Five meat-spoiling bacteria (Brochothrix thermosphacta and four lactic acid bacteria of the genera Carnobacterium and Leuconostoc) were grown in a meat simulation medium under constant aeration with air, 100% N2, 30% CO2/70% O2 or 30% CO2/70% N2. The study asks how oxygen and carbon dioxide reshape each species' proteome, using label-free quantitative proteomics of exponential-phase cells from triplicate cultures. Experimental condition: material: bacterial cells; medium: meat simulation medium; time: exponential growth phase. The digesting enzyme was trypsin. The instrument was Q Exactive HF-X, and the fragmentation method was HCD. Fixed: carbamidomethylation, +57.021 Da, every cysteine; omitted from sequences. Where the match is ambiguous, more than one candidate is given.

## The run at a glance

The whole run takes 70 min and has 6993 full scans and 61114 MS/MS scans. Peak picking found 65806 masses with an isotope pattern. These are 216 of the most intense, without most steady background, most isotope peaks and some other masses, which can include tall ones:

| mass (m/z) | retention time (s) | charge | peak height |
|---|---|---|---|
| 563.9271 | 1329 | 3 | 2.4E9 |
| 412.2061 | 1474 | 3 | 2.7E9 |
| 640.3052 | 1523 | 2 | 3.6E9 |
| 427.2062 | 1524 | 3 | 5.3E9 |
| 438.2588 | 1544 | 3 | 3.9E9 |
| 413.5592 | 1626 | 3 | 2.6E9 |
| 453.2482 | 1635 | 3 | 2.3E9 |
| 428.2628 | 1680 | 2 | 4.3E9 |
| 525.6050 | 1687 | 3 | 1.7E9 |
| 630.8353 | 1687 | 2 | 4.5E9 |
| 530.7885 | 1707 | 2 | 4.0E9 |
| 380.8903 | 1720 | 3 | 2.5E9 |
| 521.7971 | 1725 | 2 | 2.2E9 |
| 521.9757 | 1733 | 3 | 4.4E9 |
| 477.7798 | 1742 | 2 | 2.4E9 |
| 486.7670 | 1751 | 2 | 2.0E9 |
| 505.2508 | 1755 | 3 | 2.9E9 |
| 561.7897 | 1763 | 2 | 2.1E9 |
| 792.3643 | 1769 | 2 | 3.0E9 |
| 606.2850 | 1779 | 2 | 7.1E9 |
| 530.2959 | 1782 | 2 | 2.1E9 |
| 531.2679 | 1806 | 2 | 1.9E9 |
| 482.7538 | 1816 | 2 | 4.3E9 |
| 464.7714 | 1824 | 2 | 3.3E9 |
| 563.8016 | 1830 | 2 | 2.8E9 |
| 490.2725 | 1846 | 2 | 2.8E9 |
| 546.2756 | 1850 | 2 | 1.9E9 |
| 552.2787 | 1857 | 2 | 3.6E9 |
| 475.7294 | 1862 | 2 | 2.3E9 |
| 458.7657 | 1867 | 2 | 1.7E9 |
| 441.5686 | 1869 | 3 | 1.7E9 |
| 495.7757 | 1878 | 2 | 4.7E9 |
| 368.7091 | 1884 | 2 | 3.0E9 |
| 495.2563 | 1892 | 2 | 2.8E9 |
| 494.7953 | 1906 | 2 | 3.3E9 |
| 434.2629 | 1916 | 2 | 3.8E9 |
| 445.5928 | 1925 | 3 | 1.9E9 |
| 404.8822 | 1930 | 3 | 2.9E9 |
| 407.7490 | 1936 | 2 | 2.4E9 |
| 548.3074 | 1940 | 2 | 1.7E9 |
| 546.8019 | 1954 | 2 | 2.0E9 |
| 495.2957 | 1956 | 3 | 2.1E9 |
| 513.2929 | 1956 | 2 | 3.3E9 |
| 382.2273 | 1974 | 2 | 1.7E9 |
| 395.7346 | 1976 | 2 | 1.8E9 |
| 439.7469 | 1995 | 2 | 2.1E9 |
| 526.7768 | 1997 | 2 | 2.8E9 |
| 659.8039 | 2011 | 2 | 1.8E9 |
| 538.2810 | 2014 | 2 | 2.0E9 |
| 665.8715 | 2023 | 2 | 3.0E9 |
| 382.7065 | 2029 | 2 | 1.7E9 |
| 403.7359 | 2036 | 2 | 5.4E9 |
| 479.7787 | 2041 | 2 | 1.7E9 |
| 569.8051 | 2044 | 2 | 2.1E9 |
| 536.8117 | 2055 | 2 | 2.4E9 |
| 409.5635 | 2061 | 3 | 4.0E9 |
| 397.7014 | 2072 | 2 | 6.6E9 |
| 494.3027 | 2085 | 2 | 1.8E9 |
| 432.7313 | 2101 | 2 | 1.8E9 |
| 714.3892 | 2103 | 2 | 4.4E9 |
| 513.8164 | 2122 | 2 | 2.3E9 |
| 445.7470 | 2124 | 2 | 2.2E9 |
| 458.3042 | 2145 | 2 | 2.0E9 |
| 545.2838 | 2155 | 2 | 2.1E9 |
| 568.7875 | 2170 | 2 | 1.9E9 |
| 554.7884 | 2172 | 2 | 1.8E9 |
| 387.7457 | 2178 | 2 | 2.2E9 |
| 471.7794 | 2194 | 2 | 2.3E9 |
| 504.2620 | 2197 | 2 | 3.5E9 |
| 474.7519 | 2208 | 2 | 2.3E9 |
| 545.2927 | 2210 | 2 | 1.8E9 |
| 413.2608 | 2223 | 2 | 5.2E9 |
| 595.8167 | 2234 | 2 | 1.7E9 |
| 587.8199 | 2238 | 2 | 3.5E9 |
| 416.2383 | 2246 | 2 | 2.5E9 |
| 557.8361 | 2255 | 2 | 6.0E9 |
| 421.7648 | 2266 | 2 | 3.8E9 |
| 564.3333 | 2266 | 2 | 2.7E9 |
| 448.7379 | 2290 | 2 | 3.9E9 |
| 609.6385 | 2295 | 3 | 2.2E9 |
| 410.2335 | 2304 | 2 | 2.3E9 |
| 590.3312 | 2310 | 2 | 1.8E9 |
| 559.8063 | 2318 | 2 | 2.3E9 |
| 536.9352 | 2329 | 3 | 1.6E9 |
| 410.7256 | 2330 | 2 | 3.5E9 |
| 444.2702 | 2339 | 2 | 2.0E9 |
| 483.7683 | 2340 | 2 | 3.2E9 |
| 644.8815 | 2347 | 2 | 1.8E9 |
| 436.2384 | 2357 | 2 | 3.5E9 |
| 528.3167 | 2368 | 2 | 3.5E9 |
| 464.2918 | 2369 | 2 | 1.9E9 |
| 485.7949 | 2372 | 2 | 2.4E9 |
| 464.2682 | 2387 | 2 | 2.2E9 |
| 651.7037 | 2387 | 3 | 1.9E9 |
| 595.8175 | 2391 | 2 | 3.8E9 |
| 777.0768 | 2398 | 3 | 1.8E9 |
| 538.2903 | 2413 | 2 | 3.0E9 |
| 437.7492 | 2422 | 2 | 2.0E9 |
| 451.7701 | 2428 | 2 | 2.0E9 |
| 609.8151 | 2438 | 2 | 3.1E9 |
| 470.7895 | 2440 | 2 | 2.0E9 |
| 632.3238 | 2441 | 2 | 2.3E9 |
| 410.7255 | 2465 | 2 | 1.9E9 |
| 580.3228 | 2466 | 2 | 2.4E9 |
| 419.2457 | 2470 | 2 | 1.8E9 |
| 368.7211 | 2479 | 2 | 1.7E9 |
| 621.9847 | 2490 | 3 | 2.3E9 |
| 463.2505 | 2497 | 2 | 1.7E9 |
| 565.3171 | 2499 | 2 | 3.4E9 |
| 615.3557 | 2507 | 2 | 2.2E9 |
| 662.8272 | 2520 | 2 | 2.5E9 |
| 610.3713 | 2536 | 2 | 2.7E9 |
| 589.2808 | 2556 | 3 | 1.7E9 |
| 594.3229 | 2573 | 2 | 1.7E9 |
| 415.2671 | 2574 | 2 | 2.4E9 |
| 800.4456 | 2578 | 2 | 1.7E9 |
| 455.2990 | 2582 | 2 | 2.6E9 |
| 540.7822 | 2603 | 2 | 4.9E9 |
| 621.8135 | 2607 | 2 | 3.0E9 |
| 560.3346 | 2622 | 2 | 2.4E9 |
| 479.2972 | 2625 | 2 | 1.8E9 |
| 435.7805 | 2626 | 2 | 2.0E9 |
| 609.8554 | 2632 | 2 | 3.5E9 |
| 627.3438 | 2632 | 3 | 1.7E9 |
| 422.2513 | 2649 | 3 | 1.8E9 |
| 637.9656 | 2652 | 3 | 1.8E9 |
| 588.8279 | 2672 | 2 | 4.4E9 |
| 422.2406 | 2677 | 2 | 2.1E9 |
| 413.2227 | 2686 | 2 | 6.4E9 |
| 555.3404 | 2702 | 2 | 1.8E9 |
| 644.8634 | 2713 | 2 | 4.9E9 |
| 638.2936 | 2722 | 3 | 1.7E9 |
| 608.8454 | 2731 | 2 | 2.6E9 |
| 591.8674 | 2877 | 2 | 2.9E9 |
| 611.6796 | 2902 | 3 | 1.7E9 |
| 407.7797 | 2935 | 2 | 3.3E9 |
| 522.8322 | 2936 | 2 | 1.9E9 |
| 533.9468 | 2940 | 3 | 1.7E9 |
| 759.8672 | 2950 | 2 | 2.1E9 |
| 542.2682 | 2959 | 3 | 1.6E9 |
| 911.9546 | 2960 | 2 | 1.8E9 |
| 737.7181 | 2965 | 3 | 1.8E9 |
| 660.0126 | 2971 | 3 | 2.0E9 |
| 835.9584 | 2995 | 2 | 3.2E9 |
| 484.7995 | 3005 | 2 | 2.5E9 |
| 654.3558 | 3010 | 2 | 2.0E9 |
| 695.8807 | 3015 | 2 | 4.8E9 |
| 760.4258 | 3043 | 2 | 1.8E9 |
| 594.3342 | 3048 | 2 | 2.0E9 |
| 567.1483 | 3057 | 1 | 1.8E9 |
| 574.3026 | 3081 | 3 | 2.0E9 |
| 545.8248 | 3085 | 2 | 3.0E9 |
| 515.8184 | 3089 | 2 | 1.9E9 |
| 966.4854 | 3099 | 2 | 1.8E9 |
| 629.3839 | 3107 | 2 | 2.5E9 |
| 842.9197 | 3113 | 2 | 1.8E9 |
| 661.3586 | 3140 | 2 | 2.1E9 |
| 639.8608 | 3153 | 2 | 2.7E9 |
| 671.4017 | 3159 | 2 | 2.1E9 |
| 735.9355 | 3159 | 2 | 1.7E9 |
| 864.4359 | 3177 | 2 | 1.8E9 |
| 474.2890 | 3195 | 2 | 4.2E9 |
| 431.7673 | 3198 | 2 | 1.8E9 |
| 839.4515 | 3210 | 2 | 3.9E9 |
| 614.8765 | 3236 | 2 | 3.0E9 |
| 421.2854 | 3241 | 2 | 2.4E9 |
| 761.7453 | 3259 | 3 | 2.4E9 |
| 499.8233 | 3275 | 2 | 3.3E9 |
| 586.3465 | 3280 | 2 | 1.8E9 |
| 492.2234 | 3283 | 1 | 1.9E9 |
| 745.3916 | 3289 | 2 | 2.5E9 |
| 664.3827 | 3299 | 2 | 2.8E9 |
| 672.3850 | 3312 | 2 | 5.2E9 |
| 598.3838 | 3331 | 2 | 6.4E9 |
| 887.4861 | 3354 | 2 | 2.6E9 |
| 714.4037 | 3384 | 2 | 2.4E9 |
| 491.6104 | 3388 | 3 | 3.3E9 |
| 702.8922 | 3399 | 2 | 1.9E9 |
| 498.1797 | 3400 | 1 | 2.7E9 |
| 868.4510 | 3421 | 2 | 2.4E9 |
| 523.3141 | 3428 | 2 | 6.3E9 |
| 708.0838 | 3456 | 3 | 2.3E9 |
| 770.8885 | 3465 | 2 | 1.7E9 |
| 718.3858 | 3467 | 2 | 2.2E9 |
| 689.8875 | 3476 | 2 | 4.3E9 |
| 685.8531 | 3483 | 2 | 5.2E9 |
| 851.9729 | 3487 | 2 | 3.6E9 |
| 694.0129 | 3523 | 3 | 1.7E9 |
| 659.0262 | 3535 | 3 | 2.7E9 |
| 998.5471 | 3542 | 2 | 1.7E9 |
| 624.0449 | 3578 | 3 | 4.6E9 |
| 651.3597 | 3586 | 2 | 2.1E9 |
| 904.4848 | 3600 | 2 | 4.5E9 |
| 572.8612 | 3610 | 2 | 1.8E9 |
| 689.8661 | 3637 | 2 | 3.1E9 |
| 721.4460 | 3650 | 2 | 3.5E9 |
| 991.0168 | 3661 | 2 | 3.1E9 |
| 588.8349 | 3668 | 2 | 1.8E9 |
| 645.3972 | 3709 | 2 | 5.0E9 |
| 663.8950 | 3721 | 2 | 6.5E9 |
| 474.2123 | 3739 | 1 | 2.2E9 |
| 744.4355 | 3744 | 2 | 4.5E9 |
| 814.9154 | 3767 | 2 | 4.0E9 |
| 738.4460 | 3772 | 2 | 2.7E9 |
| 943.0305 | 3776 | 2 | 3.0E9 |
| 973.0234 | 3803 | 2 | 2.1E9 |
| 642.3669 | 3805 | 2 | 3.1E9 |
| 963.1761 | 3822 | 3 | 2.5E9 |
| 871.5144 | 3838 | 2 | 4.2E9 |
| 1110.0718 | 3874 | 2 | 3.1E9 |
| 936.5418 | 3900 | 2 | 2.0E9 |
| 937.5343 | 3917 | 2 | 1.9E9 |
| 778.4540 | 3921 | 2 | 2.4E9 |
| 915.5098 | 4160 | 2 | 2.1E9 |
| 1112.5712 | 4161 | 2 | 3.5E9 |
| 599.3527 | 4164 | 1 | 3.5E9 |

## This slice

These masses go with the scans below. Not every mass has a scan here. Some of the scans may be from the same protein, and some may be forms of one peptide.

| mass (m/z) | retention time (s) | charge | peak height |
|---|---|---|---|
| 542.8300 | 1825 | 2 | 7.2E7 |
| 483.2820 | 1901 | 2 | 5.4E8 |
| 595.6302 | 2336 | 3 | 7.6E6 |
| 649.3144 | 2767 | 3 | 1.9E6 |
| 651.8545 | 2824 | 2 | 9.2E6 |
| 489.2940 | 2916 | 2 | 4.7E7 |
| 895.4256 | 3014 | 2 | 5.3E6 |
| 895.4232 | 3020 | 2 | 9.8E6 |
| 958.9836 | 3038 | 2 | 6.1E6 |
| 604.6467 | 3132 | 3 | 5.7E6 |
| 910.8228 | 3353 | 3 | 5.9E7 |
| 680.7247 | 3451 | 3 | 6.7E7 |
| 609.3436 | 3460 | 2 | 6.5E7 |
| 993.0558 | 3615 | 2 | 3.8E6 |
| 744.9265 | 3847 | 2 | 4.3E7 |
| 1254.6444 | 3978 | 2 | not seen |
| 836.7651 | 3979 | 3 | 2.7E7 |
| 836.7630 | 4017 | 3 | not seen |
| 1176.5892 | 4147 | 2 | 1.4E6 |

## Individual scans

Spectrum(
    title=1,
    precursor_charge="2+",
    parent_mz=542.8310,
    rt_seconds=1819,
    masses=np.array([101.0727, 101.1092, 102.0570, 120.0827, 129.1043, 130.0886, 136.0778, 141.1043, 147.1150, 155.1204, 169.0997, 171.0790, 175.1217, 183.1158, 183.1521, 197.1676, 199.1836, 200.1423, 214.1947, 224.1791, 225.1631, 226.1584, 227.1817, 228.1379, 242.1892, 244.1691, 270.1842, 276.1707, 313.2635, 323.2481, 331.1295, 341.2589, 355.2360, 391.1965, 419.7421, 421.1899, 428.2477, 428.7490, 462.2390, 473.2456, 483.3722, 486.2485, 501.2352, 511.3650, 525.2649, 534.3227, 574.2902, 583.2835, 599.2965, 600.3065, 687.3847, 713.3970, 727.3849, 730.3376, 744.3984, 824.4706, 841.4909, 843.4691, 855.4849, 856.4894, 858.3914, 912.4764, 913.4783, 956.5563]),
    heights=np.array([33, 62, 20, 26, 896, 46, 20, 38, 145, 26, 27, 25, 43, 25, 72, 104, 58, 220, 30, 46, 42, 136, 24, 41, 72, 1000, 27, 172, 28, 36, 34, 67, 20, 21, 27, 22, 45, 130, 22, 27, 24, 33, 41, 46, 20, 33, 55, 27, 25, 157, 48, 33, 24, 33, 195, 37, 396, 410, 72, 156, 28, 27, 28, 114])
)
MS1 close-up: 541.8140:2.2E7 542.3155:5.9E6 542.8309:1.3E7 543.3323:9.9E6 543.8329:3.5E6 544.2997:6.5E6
Fragment assignments: 244.1691 y2, 129.1043 y1-H2O, 843.4691 y8, 841.4909 b8, 744.3984 y7, 147.1150 y1, 226.1584 y2-H2O, 956.5563 y9, 242.1892 b2, 341.2589 b3, 101.1092 a1, 574.2902 y5, 224.1791 b2-H2O, 511.3650 b5, 130.0886 y1-NH3, 225.1631 b2-NH3, 824.4706 b8-NH3, 323.2481 b3-H2O, 331.1295 int TND, 214.1947 a2, 313.2635 a3, 473.2456 y4, 270.1842 int IVG, 483.3722 a5
Best candidate: KIVGLTNDPK
Confidence: 0.99

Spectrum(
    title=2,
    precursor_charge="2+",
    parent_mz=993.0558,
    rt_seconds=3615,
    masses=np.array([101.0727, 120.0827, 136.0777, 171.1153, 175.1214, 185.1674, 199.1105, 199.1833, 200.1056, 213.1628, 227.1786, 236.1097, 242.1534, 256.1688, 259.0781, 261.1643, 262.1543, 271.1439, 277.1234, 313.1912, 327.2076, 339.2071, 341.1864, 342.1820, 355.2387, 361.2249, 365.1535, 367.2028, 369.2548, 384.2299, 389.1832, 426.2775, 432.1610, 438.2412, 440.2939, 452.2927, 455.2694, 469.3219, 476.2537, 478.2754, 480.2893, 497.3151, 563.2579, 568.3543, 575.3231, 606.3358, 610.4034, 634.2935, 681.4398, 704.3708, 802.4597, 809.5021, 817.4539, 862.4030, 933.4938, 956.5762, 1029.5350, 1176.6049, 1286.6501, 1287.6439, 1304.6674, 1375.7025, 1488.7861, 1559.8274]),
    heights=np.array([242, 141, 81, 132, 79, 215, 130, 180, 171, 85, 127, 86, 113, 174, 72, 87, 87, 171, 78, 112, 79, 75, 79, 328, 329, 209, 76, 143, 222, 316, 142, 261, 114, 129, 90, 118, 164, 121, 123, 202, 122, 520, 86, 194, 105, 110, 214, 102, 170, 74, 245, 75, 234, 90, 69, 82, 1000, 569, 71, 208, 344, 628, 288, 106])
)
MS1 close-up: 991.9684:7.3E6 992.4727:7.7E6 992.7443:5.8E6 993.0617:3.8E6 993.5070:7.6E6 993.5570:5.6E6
Fragment assignments: 1029.5350 y9, 1375.7025 y12, 1176.6049 y10, 497.3151 b5, 1304.6674 y11, 355.2387 b3, 384.2299 int IQAA, 1488.7861 y13, 426.2775 b4, 101.0727 Imm-Q, 817.4539 y7, 610.4034 b6, 361.2249 y3, 1287.6439 y11-NH3, 199.1833 a2, 256.1688 int AAL, 200.1056 int QA, 271.1439 int QAA, 681.4398 b7, 120.0827 Imm-F, 227.1786 b2, 476.2537 y4, 480.2893 b5-NH3, 469.3219 a5, 242.1534 int IQ, 313.1912 int IQA, 1559.8274 y14, 575.3231 y5, 262.1543 y2, 956.5762 b9, 175.1214 y1, 327.2076 int AALA, 809.5021 b8, 704.3708 y6, 1286.6501 y11-H2O
Best candidate: LIQAALAQFPDLEVDVSR
Confidence: 0.99

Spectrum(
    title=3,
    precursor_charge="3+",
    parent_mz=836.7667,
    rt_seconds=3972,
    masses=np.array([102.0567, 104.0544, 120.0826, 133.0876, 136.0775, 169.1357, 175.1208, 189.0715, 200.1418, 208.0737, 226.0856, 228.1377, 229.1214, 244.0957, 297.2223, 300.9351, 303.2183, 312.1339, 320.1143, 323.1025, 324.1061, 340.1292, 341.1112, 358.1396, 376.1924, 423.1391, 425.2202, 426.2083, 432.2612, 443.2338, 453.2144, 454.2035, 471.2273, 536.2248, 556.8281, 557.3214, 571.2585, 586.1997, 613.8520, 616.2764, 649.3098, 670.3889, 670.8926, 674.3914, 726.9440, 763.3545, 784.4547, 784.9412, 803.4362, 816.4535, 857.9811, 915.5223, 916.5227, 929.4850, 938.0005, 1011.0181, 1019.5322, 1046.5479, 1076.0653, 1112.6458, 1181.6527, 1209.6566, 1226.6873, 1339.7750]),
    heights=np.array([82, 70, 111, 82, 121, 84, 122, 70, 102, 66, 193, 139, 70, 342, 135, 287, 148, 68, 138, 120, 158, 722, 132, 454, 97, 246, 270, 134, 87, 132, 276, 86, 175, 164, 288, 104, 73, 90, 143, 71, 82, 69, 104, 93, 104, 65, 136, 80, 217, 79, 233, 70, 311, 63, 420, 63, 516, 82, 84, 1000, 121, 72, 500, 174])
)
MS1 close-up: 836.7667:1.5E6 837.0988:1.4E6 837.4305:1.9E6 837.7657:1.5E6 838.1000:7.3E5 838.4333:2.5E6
Fragment assignments: 1112.6458 y9, 340.1292 b3-H2O, 1019.5322 y16²⁺, 1226.6873 y10, 358.1396 b3, 938.0005 y15²⁺, 244.0957 b2, 916.5227 y7, 556.8281 y9²⁺, 453.2144 b4-H2O, 423.1391 int CFD, 857.9811 y14²⁺, 803.4362 y6, 226.0856 b2-H2O, 471.2273 b4, 1339.7750 y11, 536.2248 int CFDL, 324.1061 int YC, 303.2183 y2, 613.8520 y10²⁺, 228.1377 int NL, 784.4547 y13²⁺, 341.1112 b3-NH3, 443.2338 a4, 175.1208 y1, 136.0775 Imm-Y, 120.0826 Imm-F, 670.8926 y11²⁺ iso1, 200.1418 int NL-CO, 376.1924 int FDL, 674.3914 y5, 586.1997 int YCFD, 432.2612 y3, 454.2035 b4-NH3, 1076.0653 y17²⁺, 102.0567 a1, 1209.6566 y10-NH3, 616.2764 b5-H2O, 229.1214 int DL, 670.3889 y11²⁺, 1011.0181 y16-NH3²⁺, 929.4850 y15-NH3²⁺
Best candidate: ENNLYCFDLLNPVIEEIEKR
Confidence: 0.99

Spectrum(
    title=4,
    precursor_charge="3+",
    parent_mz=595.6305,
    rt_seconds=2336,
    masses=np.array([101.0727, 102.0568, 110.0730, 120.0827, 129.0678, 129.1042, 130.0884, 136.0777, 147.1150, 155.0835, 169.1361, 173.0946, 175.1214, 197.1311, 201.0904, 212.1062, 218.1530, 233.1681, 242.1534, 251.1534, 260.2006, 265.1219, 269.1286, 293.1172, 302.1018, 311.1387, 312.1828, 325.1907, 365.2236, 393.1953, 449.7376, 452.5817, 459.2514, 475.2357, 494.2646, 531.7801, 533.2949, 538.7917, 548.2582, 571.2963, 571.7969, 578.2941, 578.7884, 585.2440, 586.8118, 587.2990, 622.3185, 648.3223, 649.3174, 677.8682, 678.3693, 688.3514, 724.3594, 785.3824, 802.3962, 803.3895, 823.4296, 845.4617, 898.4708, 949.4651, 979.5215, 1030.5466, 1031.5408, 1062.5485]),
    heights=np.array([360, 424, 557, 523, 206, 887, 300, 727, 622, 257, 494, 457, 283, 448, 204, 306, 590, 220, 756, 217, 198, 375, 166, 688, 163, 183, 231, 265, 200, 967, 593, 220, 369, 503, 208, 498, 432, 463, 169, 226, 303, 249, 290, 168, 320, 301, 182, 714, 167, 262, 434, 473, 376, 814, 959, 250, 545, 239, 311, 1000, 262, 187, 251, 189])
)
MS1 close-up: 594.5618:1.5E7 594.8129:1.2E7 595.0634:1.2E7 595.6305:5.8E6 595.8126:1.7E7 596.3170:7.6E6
Fragment assignments: 136.0777 Imm-Y, 110.0730 Imm-H, 120.0827 Imm-F, 173.0946 a2, 102.0568 a1, 459.2514 y3, 101.0727 Imm-Q, 175.1214 y1, 312.1828 y2, 201.0904 b2, 311.1387 b4-H2O, 622.3185 y4
Best candidate: EAGALHQLNDNYFHR
Confidence: 0.90

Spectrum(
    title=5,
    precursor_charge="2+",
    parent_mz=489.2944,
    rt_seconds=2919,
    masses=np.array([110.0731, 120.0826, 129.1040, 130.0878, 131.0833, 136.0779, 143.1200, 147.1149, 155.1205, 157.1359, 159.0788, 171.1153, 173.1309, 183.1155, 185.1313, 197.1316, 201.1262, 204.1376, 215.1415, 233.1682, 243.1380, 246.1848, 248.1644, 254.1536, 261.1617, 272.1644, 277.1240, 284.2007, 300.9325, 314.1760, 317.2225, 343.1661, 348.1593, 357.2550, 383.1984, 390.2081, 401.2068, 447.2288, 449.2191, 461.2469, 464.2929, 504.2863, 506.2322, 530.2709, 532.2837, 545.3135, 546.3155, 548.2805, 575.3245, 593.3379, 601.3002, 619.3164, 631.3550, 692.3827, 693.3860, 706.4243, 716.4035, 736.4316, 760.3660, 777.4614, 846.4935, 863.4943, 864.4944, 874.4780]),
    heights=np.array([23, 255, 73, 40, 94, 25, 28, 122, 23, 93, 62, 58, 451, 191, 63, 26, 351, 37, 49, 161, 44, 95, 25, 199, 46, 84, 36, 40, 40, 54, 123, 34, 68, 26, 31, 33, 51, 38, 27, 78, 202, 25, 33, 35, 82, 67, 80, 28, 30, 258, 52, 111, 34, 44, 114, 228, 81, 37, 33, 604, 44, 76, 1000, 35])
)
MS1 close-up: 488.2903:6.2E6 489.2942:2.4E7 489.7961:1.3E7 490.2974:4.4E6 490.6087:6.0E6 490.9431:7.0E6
Fragment assignments: 864.4944 y8, 777.4614 y7, 173.1309 a2, 201.1262 b2, 593.3379 y5, 120.0826 Imm-F, 706.4243 y6, 464.2929 y4, 254.1536 b3-H2O, 183.1155 b2-H2O, 317.2225 y3, 147.1149 y1, 246.1848 y2, 131.0833 int SA-CO, 157.1359 int AI-CO, 272.1644 b3, 461.2469 int AIEF, 129.1040 y1-H2O, 348.1593 int EFA, 185.1313 int AI, 159.0788 int SA, 171.1153 int AV, 314.1760 int AIE, 401.2068 int SAIE, 215.1415 int IE-CO, 243.1380 int IE, 130.0878 y1-NH3, 447.2288 int EFAV, 277.1240 int EF, 390.2081 int IEF, 575.3245 y5-H2O, 143.1200 int AV-CO
Best candidate: ISAIEFAVK
Confidence: 0.99

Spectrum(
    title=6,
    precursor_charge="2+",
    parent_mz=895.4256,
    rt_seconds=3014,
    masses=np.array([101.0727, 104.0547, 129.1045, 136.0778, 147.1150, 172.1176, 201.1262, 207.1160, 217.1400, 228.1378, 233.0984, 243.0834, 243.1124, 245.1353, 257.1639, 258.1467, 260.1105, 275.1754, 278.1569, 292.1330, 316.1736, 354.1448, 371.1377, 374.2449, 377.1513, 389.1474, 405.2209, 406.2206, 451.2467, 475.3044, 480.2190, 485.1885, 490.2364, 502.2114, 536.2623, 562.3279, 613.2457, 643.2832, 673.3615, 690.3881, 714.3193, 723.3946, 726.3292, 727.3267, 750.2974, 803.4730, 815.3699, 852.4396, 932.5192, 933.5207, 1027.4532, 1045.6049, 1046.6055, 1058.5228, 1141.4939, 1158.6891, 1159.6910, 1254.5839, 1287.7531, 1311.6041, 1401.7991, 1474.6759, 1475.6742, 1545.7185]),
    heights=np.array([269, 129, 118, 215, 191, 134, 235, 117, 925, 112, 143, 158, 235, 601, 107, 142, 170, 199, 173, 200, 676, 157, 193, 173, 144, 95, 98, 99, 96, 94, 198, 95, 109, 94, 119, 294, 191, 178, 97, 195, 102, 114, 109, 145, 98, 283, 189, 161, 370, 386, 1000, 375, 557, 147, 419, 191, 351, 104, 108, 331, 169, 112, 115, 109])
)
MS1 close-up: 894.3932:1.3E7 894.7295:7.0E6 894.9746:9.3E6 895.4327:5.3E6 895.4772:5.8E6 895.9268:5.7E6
Fragment assignments: 1027.4532 y9, 217.1400 a2, 316.1736 b3, 245.1353 b2, 1141.4939 y10, 1311.6041 y12, 136.0778 Imm-Y, 292.1330 int AYG, 480.2190 y4, 147.1150 y1, 815.3699 y7, 643.2832 y5, 278.1569 y2, 104.0547 Imm-M, 536.2623 b5, 129.1045 y1-H2O, 1475.6742 y13 iso1, 1474.6759 y13, 228.1378 int LN, 1545.7185 y14, 1254.5839 y11, 714.3193 y6, 405.2209 int IAYG
Best candidate: MIAYGLNPDTAYSDMK
Confidence: 0.99
Apparently also in the isolation window: EMQNQLLELQSTVQK/2 at m/z 894.97, with 275.1754 y2, 374.2449 y3, 562.3279 y5, 690.3881 y6, 803.4730 y7, 932.5192 y8, 1045.6049 y9, 1158.6891 y10

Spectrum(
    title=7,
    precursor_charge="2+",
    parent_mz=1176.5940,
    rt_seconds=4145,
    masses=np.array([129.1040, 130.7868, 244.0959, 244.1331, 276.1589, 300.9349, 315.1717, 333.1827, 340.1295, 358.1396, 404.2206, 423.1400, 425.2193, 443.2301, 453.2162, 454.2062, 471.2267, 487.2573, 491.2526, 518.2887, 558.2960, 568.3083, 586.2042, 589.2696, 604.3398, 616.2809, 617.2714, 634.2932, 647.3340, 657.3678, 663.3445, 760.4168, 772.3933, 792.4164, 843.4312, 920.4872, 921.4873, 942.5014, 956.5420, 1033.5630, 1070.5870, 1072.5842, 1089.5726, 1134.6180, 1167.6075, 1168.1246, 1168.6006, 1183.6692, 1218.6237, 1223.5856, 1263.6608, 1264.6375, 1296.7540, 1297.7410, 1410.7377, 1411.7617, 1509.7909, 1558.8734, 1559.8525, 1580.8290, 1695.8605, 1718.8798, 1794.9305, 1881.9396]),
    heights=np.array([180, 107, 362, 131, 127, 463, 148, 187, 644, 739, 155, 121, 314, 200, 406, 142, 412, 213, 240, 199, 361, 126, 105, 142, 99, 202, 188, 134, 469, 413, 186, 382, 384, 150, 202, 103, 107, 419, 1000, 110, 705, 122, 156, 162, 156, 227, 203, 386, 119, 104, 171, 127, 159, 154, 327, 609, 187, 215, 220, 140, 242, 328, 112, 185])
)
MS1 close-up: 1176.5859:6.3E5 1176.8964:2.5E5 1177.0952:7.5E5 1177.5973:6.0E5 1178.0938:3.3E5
Against scan 3, the neutral mass is about 156.10 Da lighter. Recurring here: that scan's b2, b3 and b4. Moved by the same mass: scan 3's y3 to 276.1589 (y2 here), y5 to 518.2887 (y4 here), y6 to 647.3340 (y5 here), y7 to 760.4168 (y6 here), y9 to 956.5420 (y8 here).
Fragment assignments: 956.5420 y8, 358.1396 b3, 1070.5870 y9, 340.1295 b3-H2O, 647.3340 y5, 471.2267 b4, 453.2162 b4-H2O, 1183.6692 y10, 760.4168 y6, 244.0959 b2, 1718.8798 y14, 1558.8734 y13, 616.2809 b5-H2O, 443.2301 a4, 518.2887 y4, 617.2714 b5-NH3, 1881.9396 y15, 129.1040 y1-H2O, 1296.7540 y11, 634.2932 b5, 276.1589 y2, 568.3083 int PVIEE, 423.1400 int CFD, 586.2042 int YCFD
Best candidate: ENNLYCFDLLNPVIEEIEK
Confidence: 0.99
Apparently also in the isolation window: KDATAAVDAVFETIQSTLSAGEK/2 at m/z 1176.62, with 244.1331 b2, 315.1717 b3, 333.1827 y3, 404.2206 y4, 487.2573 b5, 491.2526 y5, 558.2960 b6, 604.3398 y6, 657.3678 b7, 772.3933 b8, 792.4164 y8, 843.4312 b9, 942.5014 b10, 1033.5630 y10, 1089.5726 b11, 1134.6180 y11, 1218.6237 b12, 1263.6608 y12, 1410.7377 y13, 1509.7909 y14, 1580.8290 y15, 1695.8605 y16, 1794.9305 y17

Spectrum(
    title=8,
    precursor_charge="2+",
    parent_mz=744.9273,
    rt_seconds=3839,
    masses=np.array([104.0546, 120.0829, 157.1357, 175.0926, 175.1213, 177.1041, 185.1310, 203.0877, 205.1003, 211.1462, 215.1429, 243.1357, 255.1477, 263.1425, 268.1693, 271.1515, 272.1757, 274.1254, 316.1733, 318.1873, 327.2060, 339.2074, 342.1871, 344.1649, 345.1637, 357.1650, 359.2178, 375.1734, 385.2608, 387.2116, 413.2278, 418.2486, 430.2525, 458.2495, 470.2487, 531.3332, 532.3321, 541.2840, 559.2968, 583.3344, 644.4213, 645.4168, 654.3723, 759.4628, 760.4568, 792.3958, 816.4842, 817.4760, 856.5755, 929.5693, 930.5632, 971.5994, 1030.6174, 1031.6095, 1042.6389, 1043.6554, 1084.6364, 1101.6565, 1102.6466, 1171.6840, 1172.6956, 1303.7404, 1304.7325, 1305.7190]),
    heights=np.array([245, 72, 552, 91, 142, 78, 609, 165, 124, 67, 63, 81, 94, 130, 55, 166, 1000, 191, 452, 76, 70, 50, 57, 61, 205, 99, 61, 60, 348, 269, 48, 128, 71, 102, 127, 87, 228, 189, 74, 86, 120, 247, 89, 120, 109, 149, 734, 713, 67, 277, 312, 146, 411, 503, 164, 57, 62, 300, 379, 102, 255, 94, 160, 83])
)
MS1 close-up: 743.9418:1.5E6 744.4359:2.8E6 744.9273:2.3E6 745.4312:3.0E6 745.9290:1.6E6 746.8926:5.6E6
Fragment assignments: 1042.6389 y10, 971.5994 y9, 175.1213 y1, 418.2486 y4, 205.1003 b2, 644.4213 y6, 1171.6840 y11, 531.3332 y5, 177.1041 a2, 318.1873 b3, 120.0829 Imm-F, 856.5755 y8
Best candidate: GFLEADIVLLGVSR
Confidence: 0.90

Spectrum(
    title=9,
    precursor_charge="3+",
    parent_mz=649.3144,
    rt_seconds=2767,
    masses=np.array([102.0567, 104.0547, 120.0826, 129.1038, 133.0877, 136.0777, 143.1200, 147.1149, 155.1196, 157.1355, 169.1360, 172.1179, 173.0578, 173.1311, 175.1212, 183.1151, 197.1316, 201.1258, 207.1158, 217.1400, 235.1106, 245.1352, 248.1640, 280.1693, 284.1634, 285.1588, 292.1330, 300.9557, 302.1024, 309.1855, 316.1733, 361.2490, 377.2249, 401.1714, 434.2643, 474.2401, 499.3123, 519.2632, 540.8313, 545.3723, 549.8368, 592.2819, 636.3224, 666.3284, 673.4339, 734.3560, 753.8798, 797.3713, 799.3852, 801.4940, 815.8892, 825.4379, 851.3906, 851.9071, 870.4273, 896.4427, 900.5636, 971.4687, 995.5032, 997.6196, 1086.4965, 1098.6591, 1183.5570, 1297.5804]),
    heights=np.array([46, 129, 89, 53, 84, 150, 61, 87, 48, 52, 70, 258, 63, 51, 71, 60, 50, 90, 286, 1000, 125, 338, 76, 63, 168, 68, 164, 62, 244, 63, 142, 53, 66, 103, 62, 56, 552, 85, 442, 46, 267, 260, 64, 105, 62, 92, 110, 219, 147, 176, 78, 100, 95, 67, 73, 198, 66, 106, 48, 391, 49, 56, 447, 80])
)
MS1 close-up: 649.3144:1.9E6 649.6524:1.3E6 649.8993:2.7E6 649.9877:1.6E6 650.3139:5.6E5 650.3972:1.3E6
Relative to scan 6, the neutral mass is about 156.08 Da heavier. Shared peaks include scan 6's b2 and b3. Moved by the same mass: scan 6's y5 to 799.3852 (y6 here), y7 to 971.4687 (y8 here), y9 to 1183.5570 (y10 here).
Fragment assignments: 217.1400 a2, 1183.5570 y10, 245.1352 b2, 592.2819 y10²⁺, 292.1330 int AYG, 136.0777 Imm-Y, 799.3852 y6, 316.1733 b3, 104.0547 Imm-M, 971.4687 y8, 734.3560 y13²⁺, 815.8892 y14²⁺, 870.4273 y7, 175.1212 y1, 285.1588 int GLN, 636.3224 y5, 434.2643 y3, 1086.4965 y9
Best candidate: MIAYGLNPDTAYSDMKR
Confidence: 0.90
Apparently also in the isolation window: LSTPVQQALLTK/2 at m/z 649.90, with 147.1149 y1, 201.1258 b2, 248.1640 y2, 361.2490 y3, 545.3723 y5, 673.4339 y6, 801.4940 y7, 900.5636 y8, 997.6196 y9, 1098.6591 y10

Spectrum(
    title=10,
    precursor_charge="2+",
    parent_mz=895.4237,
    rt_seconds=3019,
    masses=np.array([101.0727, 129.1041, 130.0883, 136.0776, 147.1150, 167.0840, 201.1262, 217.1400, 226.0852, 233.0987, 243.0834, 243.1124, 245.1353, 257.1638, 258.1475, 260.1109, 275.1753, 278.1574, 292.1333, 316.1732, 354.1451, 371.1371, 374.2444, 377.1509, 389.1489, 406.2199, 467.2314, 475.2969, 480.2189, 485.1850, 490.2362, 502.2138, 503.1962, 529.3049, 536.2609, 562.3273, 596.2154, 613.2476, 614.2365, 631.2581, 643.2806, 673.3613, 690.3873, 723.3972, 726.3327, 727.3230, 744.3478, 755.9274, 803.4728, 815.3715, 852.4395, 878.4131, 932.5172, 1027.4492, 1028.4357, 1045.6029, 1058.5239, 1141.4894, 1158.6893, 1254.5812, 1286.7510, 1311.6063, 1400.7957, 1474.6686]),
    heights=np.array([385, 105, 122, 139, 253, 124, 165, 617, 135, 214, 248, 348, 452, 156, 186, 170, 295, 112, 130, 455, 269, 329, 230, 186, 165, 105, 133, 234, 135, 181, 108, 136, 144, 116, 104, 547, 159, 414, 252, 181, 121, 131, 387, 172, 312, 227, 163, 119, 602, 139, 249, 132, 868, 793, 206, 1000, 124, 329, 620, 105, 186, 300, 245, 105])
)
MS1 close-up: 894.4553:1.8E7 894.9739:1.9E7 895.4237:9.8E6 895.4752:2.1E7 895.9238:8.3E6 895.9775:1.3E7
The same precursor as scan 6 and at about the same time. The peaks in common include that scan's y4, y5, y7, y9, y10, y11, y12 and y13.
Fragment assignments: 1027.4492 y9, 217.1400 a2, 316.1732 b3, 245.1353 b2, 1141.4894 y10, 1311.6063 y12, 147.1150 y1, 815.3715 y7, 136.0776 Imm-Y, 480.2189 y4, 292.1333 int AYG, 130.0883 y1-NH3, 643.2806 y5, 278.1574 y2, 1474.6686 y13, 129.1041 y1-H2O, 1254.5812 y11, 536.2609 b5
Best candidate: MIAYGLNPDTAYSDMK
Confidence: 0.99
Apparently also in the isolation window: EMQNQLLELQSTVQK/2 at m/z 894.97, with 275.1753 y2, 374.2444 y3, 475.2969 y4, 503.1962 b4, 562.3273 y5, 631.2581 b5, 690.3873 y6, 744.3478 b6, 803.4728 y7, 932.5172 y8, 1045.6029 y9, 1158.6893 y10, 1286.7510 y11, 1400.7957 y12

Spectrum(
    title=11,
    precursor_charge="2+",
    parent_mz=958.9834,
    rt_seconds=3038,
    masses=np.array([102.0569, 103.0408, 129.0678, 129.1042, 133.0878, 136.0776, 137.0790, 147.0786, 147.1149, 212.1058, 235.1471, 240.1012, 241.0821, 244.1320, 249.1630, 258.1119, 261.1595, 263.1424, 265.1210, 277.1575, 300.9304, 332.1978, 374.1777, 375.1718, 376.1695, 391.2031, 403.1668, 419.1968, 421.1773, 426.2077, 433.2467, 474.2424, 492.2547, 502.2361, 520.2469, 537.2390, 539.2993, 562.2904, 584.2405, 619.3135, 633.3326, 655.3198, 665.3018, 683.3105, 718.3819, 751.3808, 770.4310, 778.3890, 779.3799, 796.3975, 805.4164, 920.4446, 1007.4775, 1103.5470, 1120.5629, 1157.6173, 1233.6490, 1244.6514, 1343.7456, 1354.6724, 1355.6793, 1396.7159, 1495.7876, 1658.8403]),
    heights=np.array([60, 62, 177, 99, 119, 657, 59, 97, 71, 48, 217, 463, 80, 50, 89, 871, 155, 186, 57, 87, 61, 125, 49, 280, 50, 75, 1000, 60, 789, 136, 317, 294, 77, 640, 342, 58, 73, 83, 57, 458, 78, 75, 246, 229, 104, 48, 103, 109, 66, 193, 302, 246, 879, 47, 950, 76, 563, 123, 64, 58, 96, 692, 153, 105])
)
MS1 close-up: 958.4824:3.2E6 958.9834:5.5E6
Fragment assignments: 403.1668 b3-H2O, 1120.5629 y11, 1007.4775 y10, 258.1119 b2, 421.1773 b3, 1396.7159 y13, 136.0776 Imm-Y, 502.2361 b4-H2O, 1233.6490 y12, 240.1012 b2-H2O, 619.3135 y6, 520.2469 b4, 433.2467 y4, 805.4164 y8, 665.3018 b5-H2O, 920.4446 y9, 683.3105 b5, 235.1471 int YV-CO, 796.3975 b6, 263.1424 int YV, 261.1595 y2, 1495.7876 y14, 426.2077 int YVY, 332.1978 y3, 778.3890 b6-H2O, 1658.8403 y15, 718.3819 y7, 129.1042 y1-H2O, 1355.6793 b12 iso1, 249.1630 int YI-CO, 277.1575 int YI, 562.2904 y5, 241.0821 b2-NH3, 492.2547 a4, 655.3198 a5, 391.2031 int QYV, 147.1149 y1, 102.0569 a1, 137.0790 Imm-Y iso1, 1354.6724 b12, 244.1320 y2-NH3
Best candidate: EQYVYIISDSVGETANK isolated at M+1
Confidence: 0.99

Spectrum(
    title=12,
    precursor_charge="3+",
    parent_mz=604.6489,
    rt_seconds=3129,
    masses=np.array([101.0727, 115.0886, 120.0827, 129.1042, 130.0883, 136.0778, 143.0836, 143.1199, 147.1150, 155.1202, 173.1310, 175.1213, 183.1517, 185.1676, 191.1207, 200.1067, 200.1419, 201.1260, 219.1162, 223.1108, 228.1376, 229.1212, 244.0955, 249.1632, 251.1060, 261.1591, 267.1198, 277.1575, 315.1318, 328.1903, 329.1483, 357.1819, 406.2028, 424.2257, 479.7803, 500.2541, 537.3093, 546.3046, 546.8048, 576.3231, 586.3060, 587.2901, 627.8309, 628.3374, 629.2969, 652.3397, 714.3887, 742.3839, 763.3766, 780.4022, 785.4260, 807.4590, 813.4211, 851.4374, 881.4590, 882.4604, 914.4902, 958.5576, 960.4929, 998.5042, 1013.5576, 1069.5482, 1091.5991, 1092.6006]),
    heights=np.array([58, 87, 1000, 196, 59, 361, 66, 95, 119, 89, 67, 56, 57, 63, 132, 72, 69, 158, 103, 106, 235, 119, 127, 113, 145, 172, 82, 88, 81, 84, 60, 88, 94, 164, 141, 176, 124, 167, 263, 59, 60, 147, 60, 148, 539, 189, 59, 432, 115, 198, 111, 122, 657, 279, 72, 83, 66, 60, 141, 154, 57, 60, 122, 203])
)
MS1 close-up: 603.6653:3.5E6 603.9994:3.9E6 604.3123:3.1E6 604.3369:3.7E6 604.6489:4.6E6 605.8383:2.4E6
Fragment assignments: 120.0827 Imm-F, 813.4211 b7, 629.2969 b5, 742.3839 b6, 136.0778 Imm-Y, 851.4374 y7, 780.4022 y6, 129.1042 y1-H2O, 652.3397 y5, 500.2541 b4, 261.1591 y2, 424.2257 y3, 201.1260 int ID-CO, 998.5042 y8, 960.4929 b8, 191.1207 int AF-CO, 244.0955 int QD, 537.3093 y4, 147.1150 y1, 229.1212 int ID, 763.3766 y6-NH3, 249.1632 int LY-CO, 785.4260 a7, 219.1162 int AF, 357.1819 int QDL, 277.1575 int LY, 315.1318 int AQD, 200.1067 int AQ, 1069.5482 y9, 130.0883 y1-NH3, 714.3887 a6, 101.0727 Imm-Q
Best candidate: RIDDELAFAQDLYNK isolated at M+1
Confidence: 0.99

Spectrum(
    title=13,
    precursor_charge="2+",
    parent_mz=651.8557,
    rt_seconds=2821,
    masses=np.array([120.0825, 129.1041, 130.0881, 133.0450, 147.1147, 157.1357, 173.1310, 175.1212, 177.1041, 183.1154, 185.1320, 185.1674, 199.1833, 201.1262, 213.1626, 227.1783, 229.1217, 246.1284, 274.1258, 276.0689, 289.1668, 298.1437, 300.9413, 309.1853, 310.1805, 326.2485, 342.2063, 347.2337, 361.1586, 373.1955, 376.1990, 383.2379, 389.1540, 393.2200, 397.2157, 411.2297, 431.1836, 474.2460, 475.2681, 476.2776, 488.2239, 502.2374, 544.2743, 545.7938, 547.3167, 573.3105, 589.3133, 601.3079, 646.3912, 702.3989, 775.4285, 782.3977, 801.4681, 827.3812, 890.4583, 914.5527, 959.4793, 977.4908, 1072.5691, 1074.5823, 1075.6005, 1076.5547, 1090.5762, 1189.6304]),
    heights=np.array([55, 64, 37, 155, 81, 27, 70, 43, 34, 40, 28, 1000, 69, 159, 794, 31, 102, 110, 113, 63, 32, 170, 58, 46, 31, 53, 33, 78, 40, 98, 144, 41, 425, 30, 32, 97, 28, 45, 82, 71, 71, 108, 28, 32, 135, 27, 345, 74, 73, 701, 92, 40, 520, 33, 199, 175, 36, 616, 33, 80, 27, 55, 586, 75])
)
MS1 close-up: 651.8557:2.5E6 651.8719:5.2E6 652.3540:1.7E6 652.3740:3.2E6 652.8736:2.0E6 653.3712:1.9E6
Fragment assignments: 702.3989 y6, 801.4681 y7, 389.1540 b3, 589.3133 y5, 914.5527 y8, 201.1262 a2, 133.0450 Imm-C(cam), 376.1990 y3, 502.2374 b4, 229.1217 b2, 373.1955 int CLV, 475.2681 y4, 1074.5823 y9, 601.3079 b5, 488.2239 int DCLV, 326.2485 int LVI, 474.2460 a4, 175.1212 y1, 361.1586 a3, 289.1668 y2, 573.3105 a5
Best candidate: LDCLVINVSNR
Confidence: 0.99

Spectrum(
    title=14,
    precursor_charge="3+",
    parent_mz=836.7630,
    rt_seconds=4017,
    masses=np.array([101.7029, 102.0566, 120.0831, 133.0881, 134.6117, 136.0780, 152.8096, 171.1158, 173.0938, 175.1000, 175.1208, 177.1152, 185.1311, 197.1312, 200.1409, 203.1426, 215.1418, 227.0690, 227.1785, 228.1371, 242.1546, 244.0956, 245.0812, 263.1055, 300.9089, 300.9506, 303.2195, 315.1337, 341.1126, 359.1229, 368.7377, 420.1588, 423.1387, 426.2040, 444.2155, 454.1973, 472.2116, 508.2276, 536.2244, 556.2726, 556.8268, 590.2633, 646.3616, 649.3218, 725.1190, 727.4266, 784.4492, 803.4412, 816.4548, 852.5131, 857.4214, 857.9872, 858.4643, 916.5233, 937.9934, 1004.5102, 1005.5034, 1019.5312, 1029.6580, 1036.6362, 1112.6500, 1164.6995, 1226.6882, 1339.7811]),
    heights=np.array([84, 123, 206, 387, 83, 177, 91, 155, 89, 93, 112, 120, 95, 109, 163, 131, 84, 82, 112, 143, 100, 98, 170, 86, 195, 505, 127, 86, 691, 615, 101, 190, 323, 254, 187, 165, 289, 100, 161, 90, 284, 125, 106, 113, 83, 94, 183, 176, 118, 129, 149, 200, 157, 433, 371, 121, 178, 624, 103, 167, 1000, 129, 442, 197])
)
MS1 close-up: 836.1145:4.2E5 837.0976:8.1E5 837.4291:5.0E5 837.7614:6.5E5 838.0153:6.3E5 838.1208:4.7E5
The same precursor as scan 3. The peaks in common include scan 3's y9, y9²⁺, y10, y11, y13²⁺, y14²⁺, y15²⁺ and y16²⁺.
Fragment assignments: 1112.6500 y9, 341.1126 b3-NH3, 1019.5312 y16²⁺, 1226.6882 y10, 916.5233 y7, 937.9934 y15²⁺, 423.1387 int CFD, 556.8268 y9²⁺, 120.0831 Imm-F, 857.9872 y14²⁺, 1339.7811 y11, 784.4492 y13²⁺, 136.0780 Imm-Y, 803.4412 y6, 454.1973 b4-NH3, 200.1409 int NL-CO, 536.2244 int CFDL, 228.1371 int NL, 303.2195 y2, 102.0566 a1, 227.1785 int LL, 175.1208 y1, 197.1312 int PV, 244.0956 b2, 263.1055 int FD, 227.0690 b2-NH3
Best candidate: ENNLYCFDLLNPVIEEIEKR
Confidence: 0.99

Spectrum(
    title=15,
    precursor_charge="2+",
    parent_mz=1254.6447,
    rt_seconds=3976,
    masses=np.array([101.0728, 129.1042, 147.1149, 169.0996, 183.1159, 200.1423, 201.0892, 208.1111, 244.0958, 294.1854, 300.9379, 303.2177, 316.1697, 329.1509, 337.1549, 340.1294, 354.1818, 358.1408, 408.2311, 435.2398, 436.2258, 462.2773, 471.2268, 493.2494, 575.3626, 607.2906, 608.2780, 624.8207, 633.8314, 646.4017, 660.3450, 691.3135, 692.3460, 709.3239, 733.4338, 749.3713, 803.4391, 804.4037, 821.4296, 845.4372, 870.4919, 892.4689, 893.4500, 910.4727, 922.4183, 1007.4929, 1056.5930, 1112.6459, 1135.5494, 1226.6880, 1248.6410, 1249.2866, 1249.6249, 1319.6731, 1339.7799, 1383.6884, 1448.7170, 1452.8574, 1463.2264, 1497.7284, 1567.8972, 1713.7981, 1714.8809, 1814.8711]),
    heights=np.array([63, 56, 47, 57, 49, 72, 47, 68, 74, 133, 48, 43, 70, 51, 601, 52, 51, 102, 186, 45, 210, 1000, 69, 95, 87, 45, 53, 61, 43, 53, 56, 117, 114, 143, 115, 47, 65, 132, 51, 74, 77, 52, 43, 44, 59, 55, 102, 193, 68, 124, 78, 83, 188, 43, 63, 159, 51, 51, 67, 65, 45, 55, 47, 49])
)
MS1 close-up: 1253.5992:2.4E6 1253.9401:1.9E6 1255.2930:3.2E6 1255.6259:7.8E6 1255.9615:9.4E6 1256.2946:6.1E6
Same neutral mass as scan 3, at another charge and at about the same time. Shared peaks include that scan's b2, b3, b4, y2, y6, y9, y10 and y11.
Fragment assignments: 1112.6459 y9, 1226.6880 y10, 358.1408 b3, 244.0958 b2, 471.2268 b4, 803.4391 y6, 1339.7799 y11, 340.1294 b3-H2O, 1452.8574 y12, 1567.8972 y13, 303.2177 y2
Best candidate: ENNLYCFDLLNPVIEEIEKR
Confidence: 0.90

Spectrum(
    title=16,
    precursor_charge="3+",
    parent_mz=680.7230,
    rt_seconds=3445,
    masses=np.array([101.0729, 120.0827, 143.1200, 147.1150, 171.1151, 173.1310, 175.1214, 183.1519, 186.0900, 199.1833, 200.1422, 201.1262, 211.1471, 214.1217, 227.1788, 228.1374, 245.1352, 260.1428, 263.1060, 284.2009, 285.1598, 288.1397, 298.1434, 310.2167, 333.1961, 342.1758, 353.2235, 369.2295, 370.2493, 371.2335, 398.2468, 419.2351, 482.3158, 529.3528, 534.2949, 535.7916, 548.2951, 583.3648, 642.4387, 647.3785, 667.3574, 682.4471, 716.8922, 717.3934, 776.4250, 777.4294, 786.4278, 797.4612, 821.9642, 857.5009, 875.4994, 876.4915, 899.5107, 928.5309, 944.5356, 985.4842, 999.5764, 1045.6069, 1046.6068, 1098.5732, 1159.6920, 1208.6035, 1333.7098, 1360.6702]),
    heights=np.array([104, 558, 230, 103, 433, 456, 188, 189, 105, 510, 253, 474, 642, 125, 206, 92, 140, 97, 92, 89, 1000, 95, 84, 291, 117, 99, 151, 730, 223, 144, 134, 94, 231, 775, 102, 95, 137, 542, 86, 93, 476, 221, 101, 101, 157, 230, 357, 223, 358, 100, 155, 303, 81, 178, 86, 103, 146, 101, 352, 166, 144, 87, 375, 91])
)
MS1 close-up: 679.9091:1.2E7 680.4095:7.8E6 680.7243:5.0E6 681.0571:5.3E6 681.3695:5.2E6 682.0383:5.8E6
Fragment assignments: 285.1598 b3, 667.3574 y11²⁺, 171.1151 b2, 1333.7098 y11, 821.9642 y14²⁺, 786.4278 y6, 310.2167 int PLV, 143.1200 a2, 370.2493 a4, 398.2468 b4, 333.1961 y2, 101.0729 Imm-Q, 147.1150 y1, 717.3934 y12²⁺ iso1, 716.8922 y12²⁺, 298.1434 int PEA, 899.5107 y7
Best candidate: VANLPLVPEAHIPDQLWK
Confidence: 0.99
Apparently also in the isolation window: LGFGVTHSEGLFDVTIPPR/3 at m/z 681.37, with 175.1214 y1, 369.2295 y3, 482.3158 y4, 583.3648 y5, 797.4612 y7, 944.5356 y8, 985.4842 b10, 1098.5732 b11, 1360.6702 b13

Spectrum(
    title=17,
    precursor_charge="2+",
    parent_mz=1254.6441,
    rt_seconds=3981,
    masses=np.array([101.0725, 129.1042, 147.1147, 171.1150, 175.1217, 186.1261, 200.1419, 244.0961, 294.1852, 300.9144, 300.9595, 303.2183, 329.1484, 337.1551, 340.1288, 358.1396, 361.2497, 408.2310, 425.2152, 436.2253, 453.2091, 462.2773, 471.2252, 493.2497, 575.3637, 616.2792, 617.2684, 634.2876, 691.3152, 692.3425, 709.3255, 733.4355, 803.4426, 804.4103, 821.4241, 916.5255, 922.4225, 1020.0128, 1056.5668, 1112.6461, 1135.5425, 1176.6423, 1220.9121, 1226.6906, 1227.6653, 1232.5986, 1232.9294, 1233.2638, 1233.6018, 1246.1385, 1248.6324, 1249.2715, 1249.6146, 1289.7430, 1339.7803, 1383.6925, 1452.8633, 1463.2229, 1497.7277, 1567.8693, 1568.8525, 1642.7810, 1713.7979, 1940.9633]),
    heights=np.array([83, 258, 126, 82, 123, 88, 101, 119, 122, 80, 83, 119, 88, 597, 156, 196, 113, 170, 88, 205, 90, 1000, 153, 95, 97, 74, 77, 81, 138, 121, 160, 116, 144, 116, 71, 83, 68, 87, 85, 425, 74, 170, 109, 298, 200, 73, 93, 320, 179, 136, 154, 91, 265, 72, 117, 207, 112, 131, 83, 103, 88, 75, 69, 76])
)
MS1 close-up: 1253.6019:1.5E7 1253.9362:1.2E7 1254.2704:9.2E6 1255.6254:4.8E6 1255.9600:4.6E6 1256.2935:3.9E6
Same precursor as scan 15 and at about the same time. Recurring here: scan 15's b4, y2, y6, y9, y10, y11, y12 and y13.
Fragment assignments: 1112.6461 y9, 1226.6906 y10, 358.1396 b3, 340.1288 b3-H2O, 471.2252 b4, 803.4426 y6, 1246.1385 precursor-NH3²⁺, 175.1217 y1, 244.0961 b2, 303.2183 y2, 1339.7803 y11, 1452.8633 y12, 1567.8693 y13, 453.2091 b4-H2O, 916.5255 y7, 634.2876 b5, 617.2684 b5-NH3, 616.2792 b5-H2O
Best candidate: ENNLYCFDLLNPVIEEIEKR
Confidence: 0.99

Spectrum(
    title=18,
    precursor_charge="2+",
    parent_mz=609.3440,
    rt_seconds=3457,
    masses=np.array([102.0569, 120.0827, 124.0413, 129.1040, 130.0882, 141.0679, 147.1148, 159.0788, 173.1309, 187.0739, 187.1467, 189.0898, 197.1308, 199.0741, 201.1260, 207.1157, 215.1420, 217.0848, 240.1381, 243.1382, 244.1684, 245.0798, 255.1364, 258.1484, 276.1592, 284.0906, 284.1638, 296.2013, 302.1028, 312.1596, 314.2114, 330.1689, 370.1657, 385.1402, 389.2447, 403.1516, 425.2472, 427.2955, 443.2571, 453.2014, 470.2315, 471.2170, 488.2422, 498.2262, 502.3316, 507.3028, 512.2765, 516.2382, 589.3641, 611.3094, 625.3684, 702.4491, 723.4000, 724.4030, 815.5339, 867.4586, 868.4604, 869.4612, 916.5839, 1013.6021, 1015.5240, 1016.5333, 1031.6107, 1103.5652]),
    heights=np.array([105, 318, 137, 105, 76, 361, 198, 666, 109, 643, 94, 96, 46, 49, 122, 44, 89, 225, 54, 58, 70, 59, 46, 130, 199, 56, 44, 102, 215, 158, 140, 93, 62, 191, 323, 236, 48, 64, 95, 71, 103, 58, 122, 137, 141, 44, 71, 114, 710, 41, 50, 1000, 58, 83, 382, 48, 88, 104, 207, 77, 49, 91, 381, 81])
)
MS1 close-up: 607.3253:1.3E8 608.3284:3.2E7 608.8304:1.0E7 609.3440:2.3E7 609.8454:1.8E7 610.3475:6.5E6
Fragment assignments: 702.4491 y6, 589.3641 y5, 159.0788 a2, 187.0739 b2, 815.5339 y7, 1031.6107 y9, 389.2447 y3, 403.1516 b4, 217.0848 int DT, 302.1028 b3, 916.5839 y8, 276.1592 y2, 147.1148 y1, 385.1402 b4-H2O, 312.1596 int DTL-H2O, 502.3316 y4, 314.2114 int LIS, 498.2262 b5-H2O, 258.1484 y2-H2O, 201.1260 int IS, 488.2422 a5, 516.2382 b5, 173.1309 int IS-CO, 129.1040 y1-H2O, 102.0569 Imm-E, 296.2013 int LIS-H2O, 189.0898 int DT-CO, 443.2571 int DTLI, 187.1467 int TL-CO, 330.1689 int DTL, 215.1420 int TL, 1013.6021 y9-H2O, 130.0882 y1-NH3, 427.2955 int LISI, 245.0798 int ED, 243.1382 int LE, 284.0906 b3-H2O, 199.0741 int DT-H2O, 197.1308 int TL-H2O, 507.3028 y9-H2O²⁺, 611.3094 b6-H2O
Best candidate: GEDTLISILEK
Confidence: 0.99

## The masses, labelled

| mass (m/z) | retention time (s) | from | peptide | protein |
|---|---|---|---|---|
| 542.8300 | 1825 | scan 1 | KIVGLTNDPK | Putative pyruvate, phosphate dikinase regulatory protein (A0A5F0MBR8) |
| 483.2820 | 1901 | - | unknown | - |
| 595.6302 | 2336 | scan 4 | EAGALHQLNDNYFHR | Putative pyruvate, phosphate dikinase regulatory protein (A0A5F0MBR8) |
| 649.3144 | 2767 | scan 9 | MIAYGLNPDTAYSDMKR | Putative pyruvate, phosphate dikinase regulatory protein (A0A5F0MBR8) |
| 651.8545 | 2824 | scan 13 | LDCLVINVSNR | Putative pyruvate, phosphate dikinase regulatory protein (A0A5F0MBR8) |
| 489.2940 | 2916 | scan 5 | ISAIEFAVK | Putative pyruvate, phosphate dikinase regulatory protein (A0A5F0MBR8) |
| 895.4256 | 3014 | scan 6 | MIAYGLNPDTAYSDMK | Putative pyruvate, phosphate dikinase regulatory protein (A0A5F0MBR8) |
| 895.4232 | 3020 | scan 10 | MIAYGLNPDTAYSDMK | Putative pyruvate, phosphate dikinase regulatory protein (A0A5F0MBR8) |
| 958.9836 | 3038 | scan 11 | EQYVYIISDSVGETANK isolated at M+1 | Putative pyruvate, phosphate dikinase regulatory protein (A0A5F0MBR8) |
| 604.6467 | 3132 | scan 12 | RIDDELAFAQDLYNK isolated at M+1 | Putative pyruvate, phosphate dikinase regulatory protein (A0A5F0MBR8) |
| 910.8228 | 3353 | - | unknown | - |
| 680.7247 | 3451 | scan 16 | VANLPLVPEAHIPDQLWK | Putative pyruvate, phosphate dikinase regulatory protein (A0A5F0MBR8) |
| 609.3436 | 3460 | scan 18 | GEDTLISILEK | Putative pyruvate, phosphate dikinase regulatory protein (A0A5F0MBR8) |
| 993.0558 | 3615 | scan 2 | LIQAALAQFPDLEVDVSR | Putative pyruvate, phosphate dikinase regulatory protein (A0A5F0MBR8) |
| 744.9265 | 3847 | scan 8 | GFLEADIVLLGVSR | Putative pyruvate, phosphate dikinase regulatory protein (A0A5F0MBR8) |
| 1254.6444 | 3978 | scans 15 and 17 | ENNLYCFDLLNPVIEEIEKR | Putative pyruvate, phosphate dikinase regulatory protein (A0A5F0MBR8) |
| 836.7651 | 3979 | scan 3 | ENNLYCFDLLNPVIEEIEKR | Putative pyruvate, phosphate dikinase regulatory protein (A0A5F0MBR8) |
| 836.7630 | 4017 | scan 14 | ENNLYCFDLLNPVIEEIEKR | Putative pyruvate, phosphate dikinase regulatory protein (A0A5F0MBR8) |
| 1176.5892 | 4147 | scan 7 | ENNLYCFDLLNPVIEEIEK | Putative pyruvate, phosphate dikinase regulatory protein (A0A5F0MBR8) |

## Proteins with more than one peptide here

- Scans 1, 2, 3, 4, 5, 6, 7, 8, 9, 10, 11, 12, 13, 14, 15, 16, 17 and 18: 14 peptides of Putative pyruvate, phosphate dikinase regulatory protein (CKN69_09690, A0A5F0MBR8). These scans cover residues 6-40, 46-56, 83-102, 110-133, 142-155, 172-189, 194-203 and 213-254 of its 276 residues.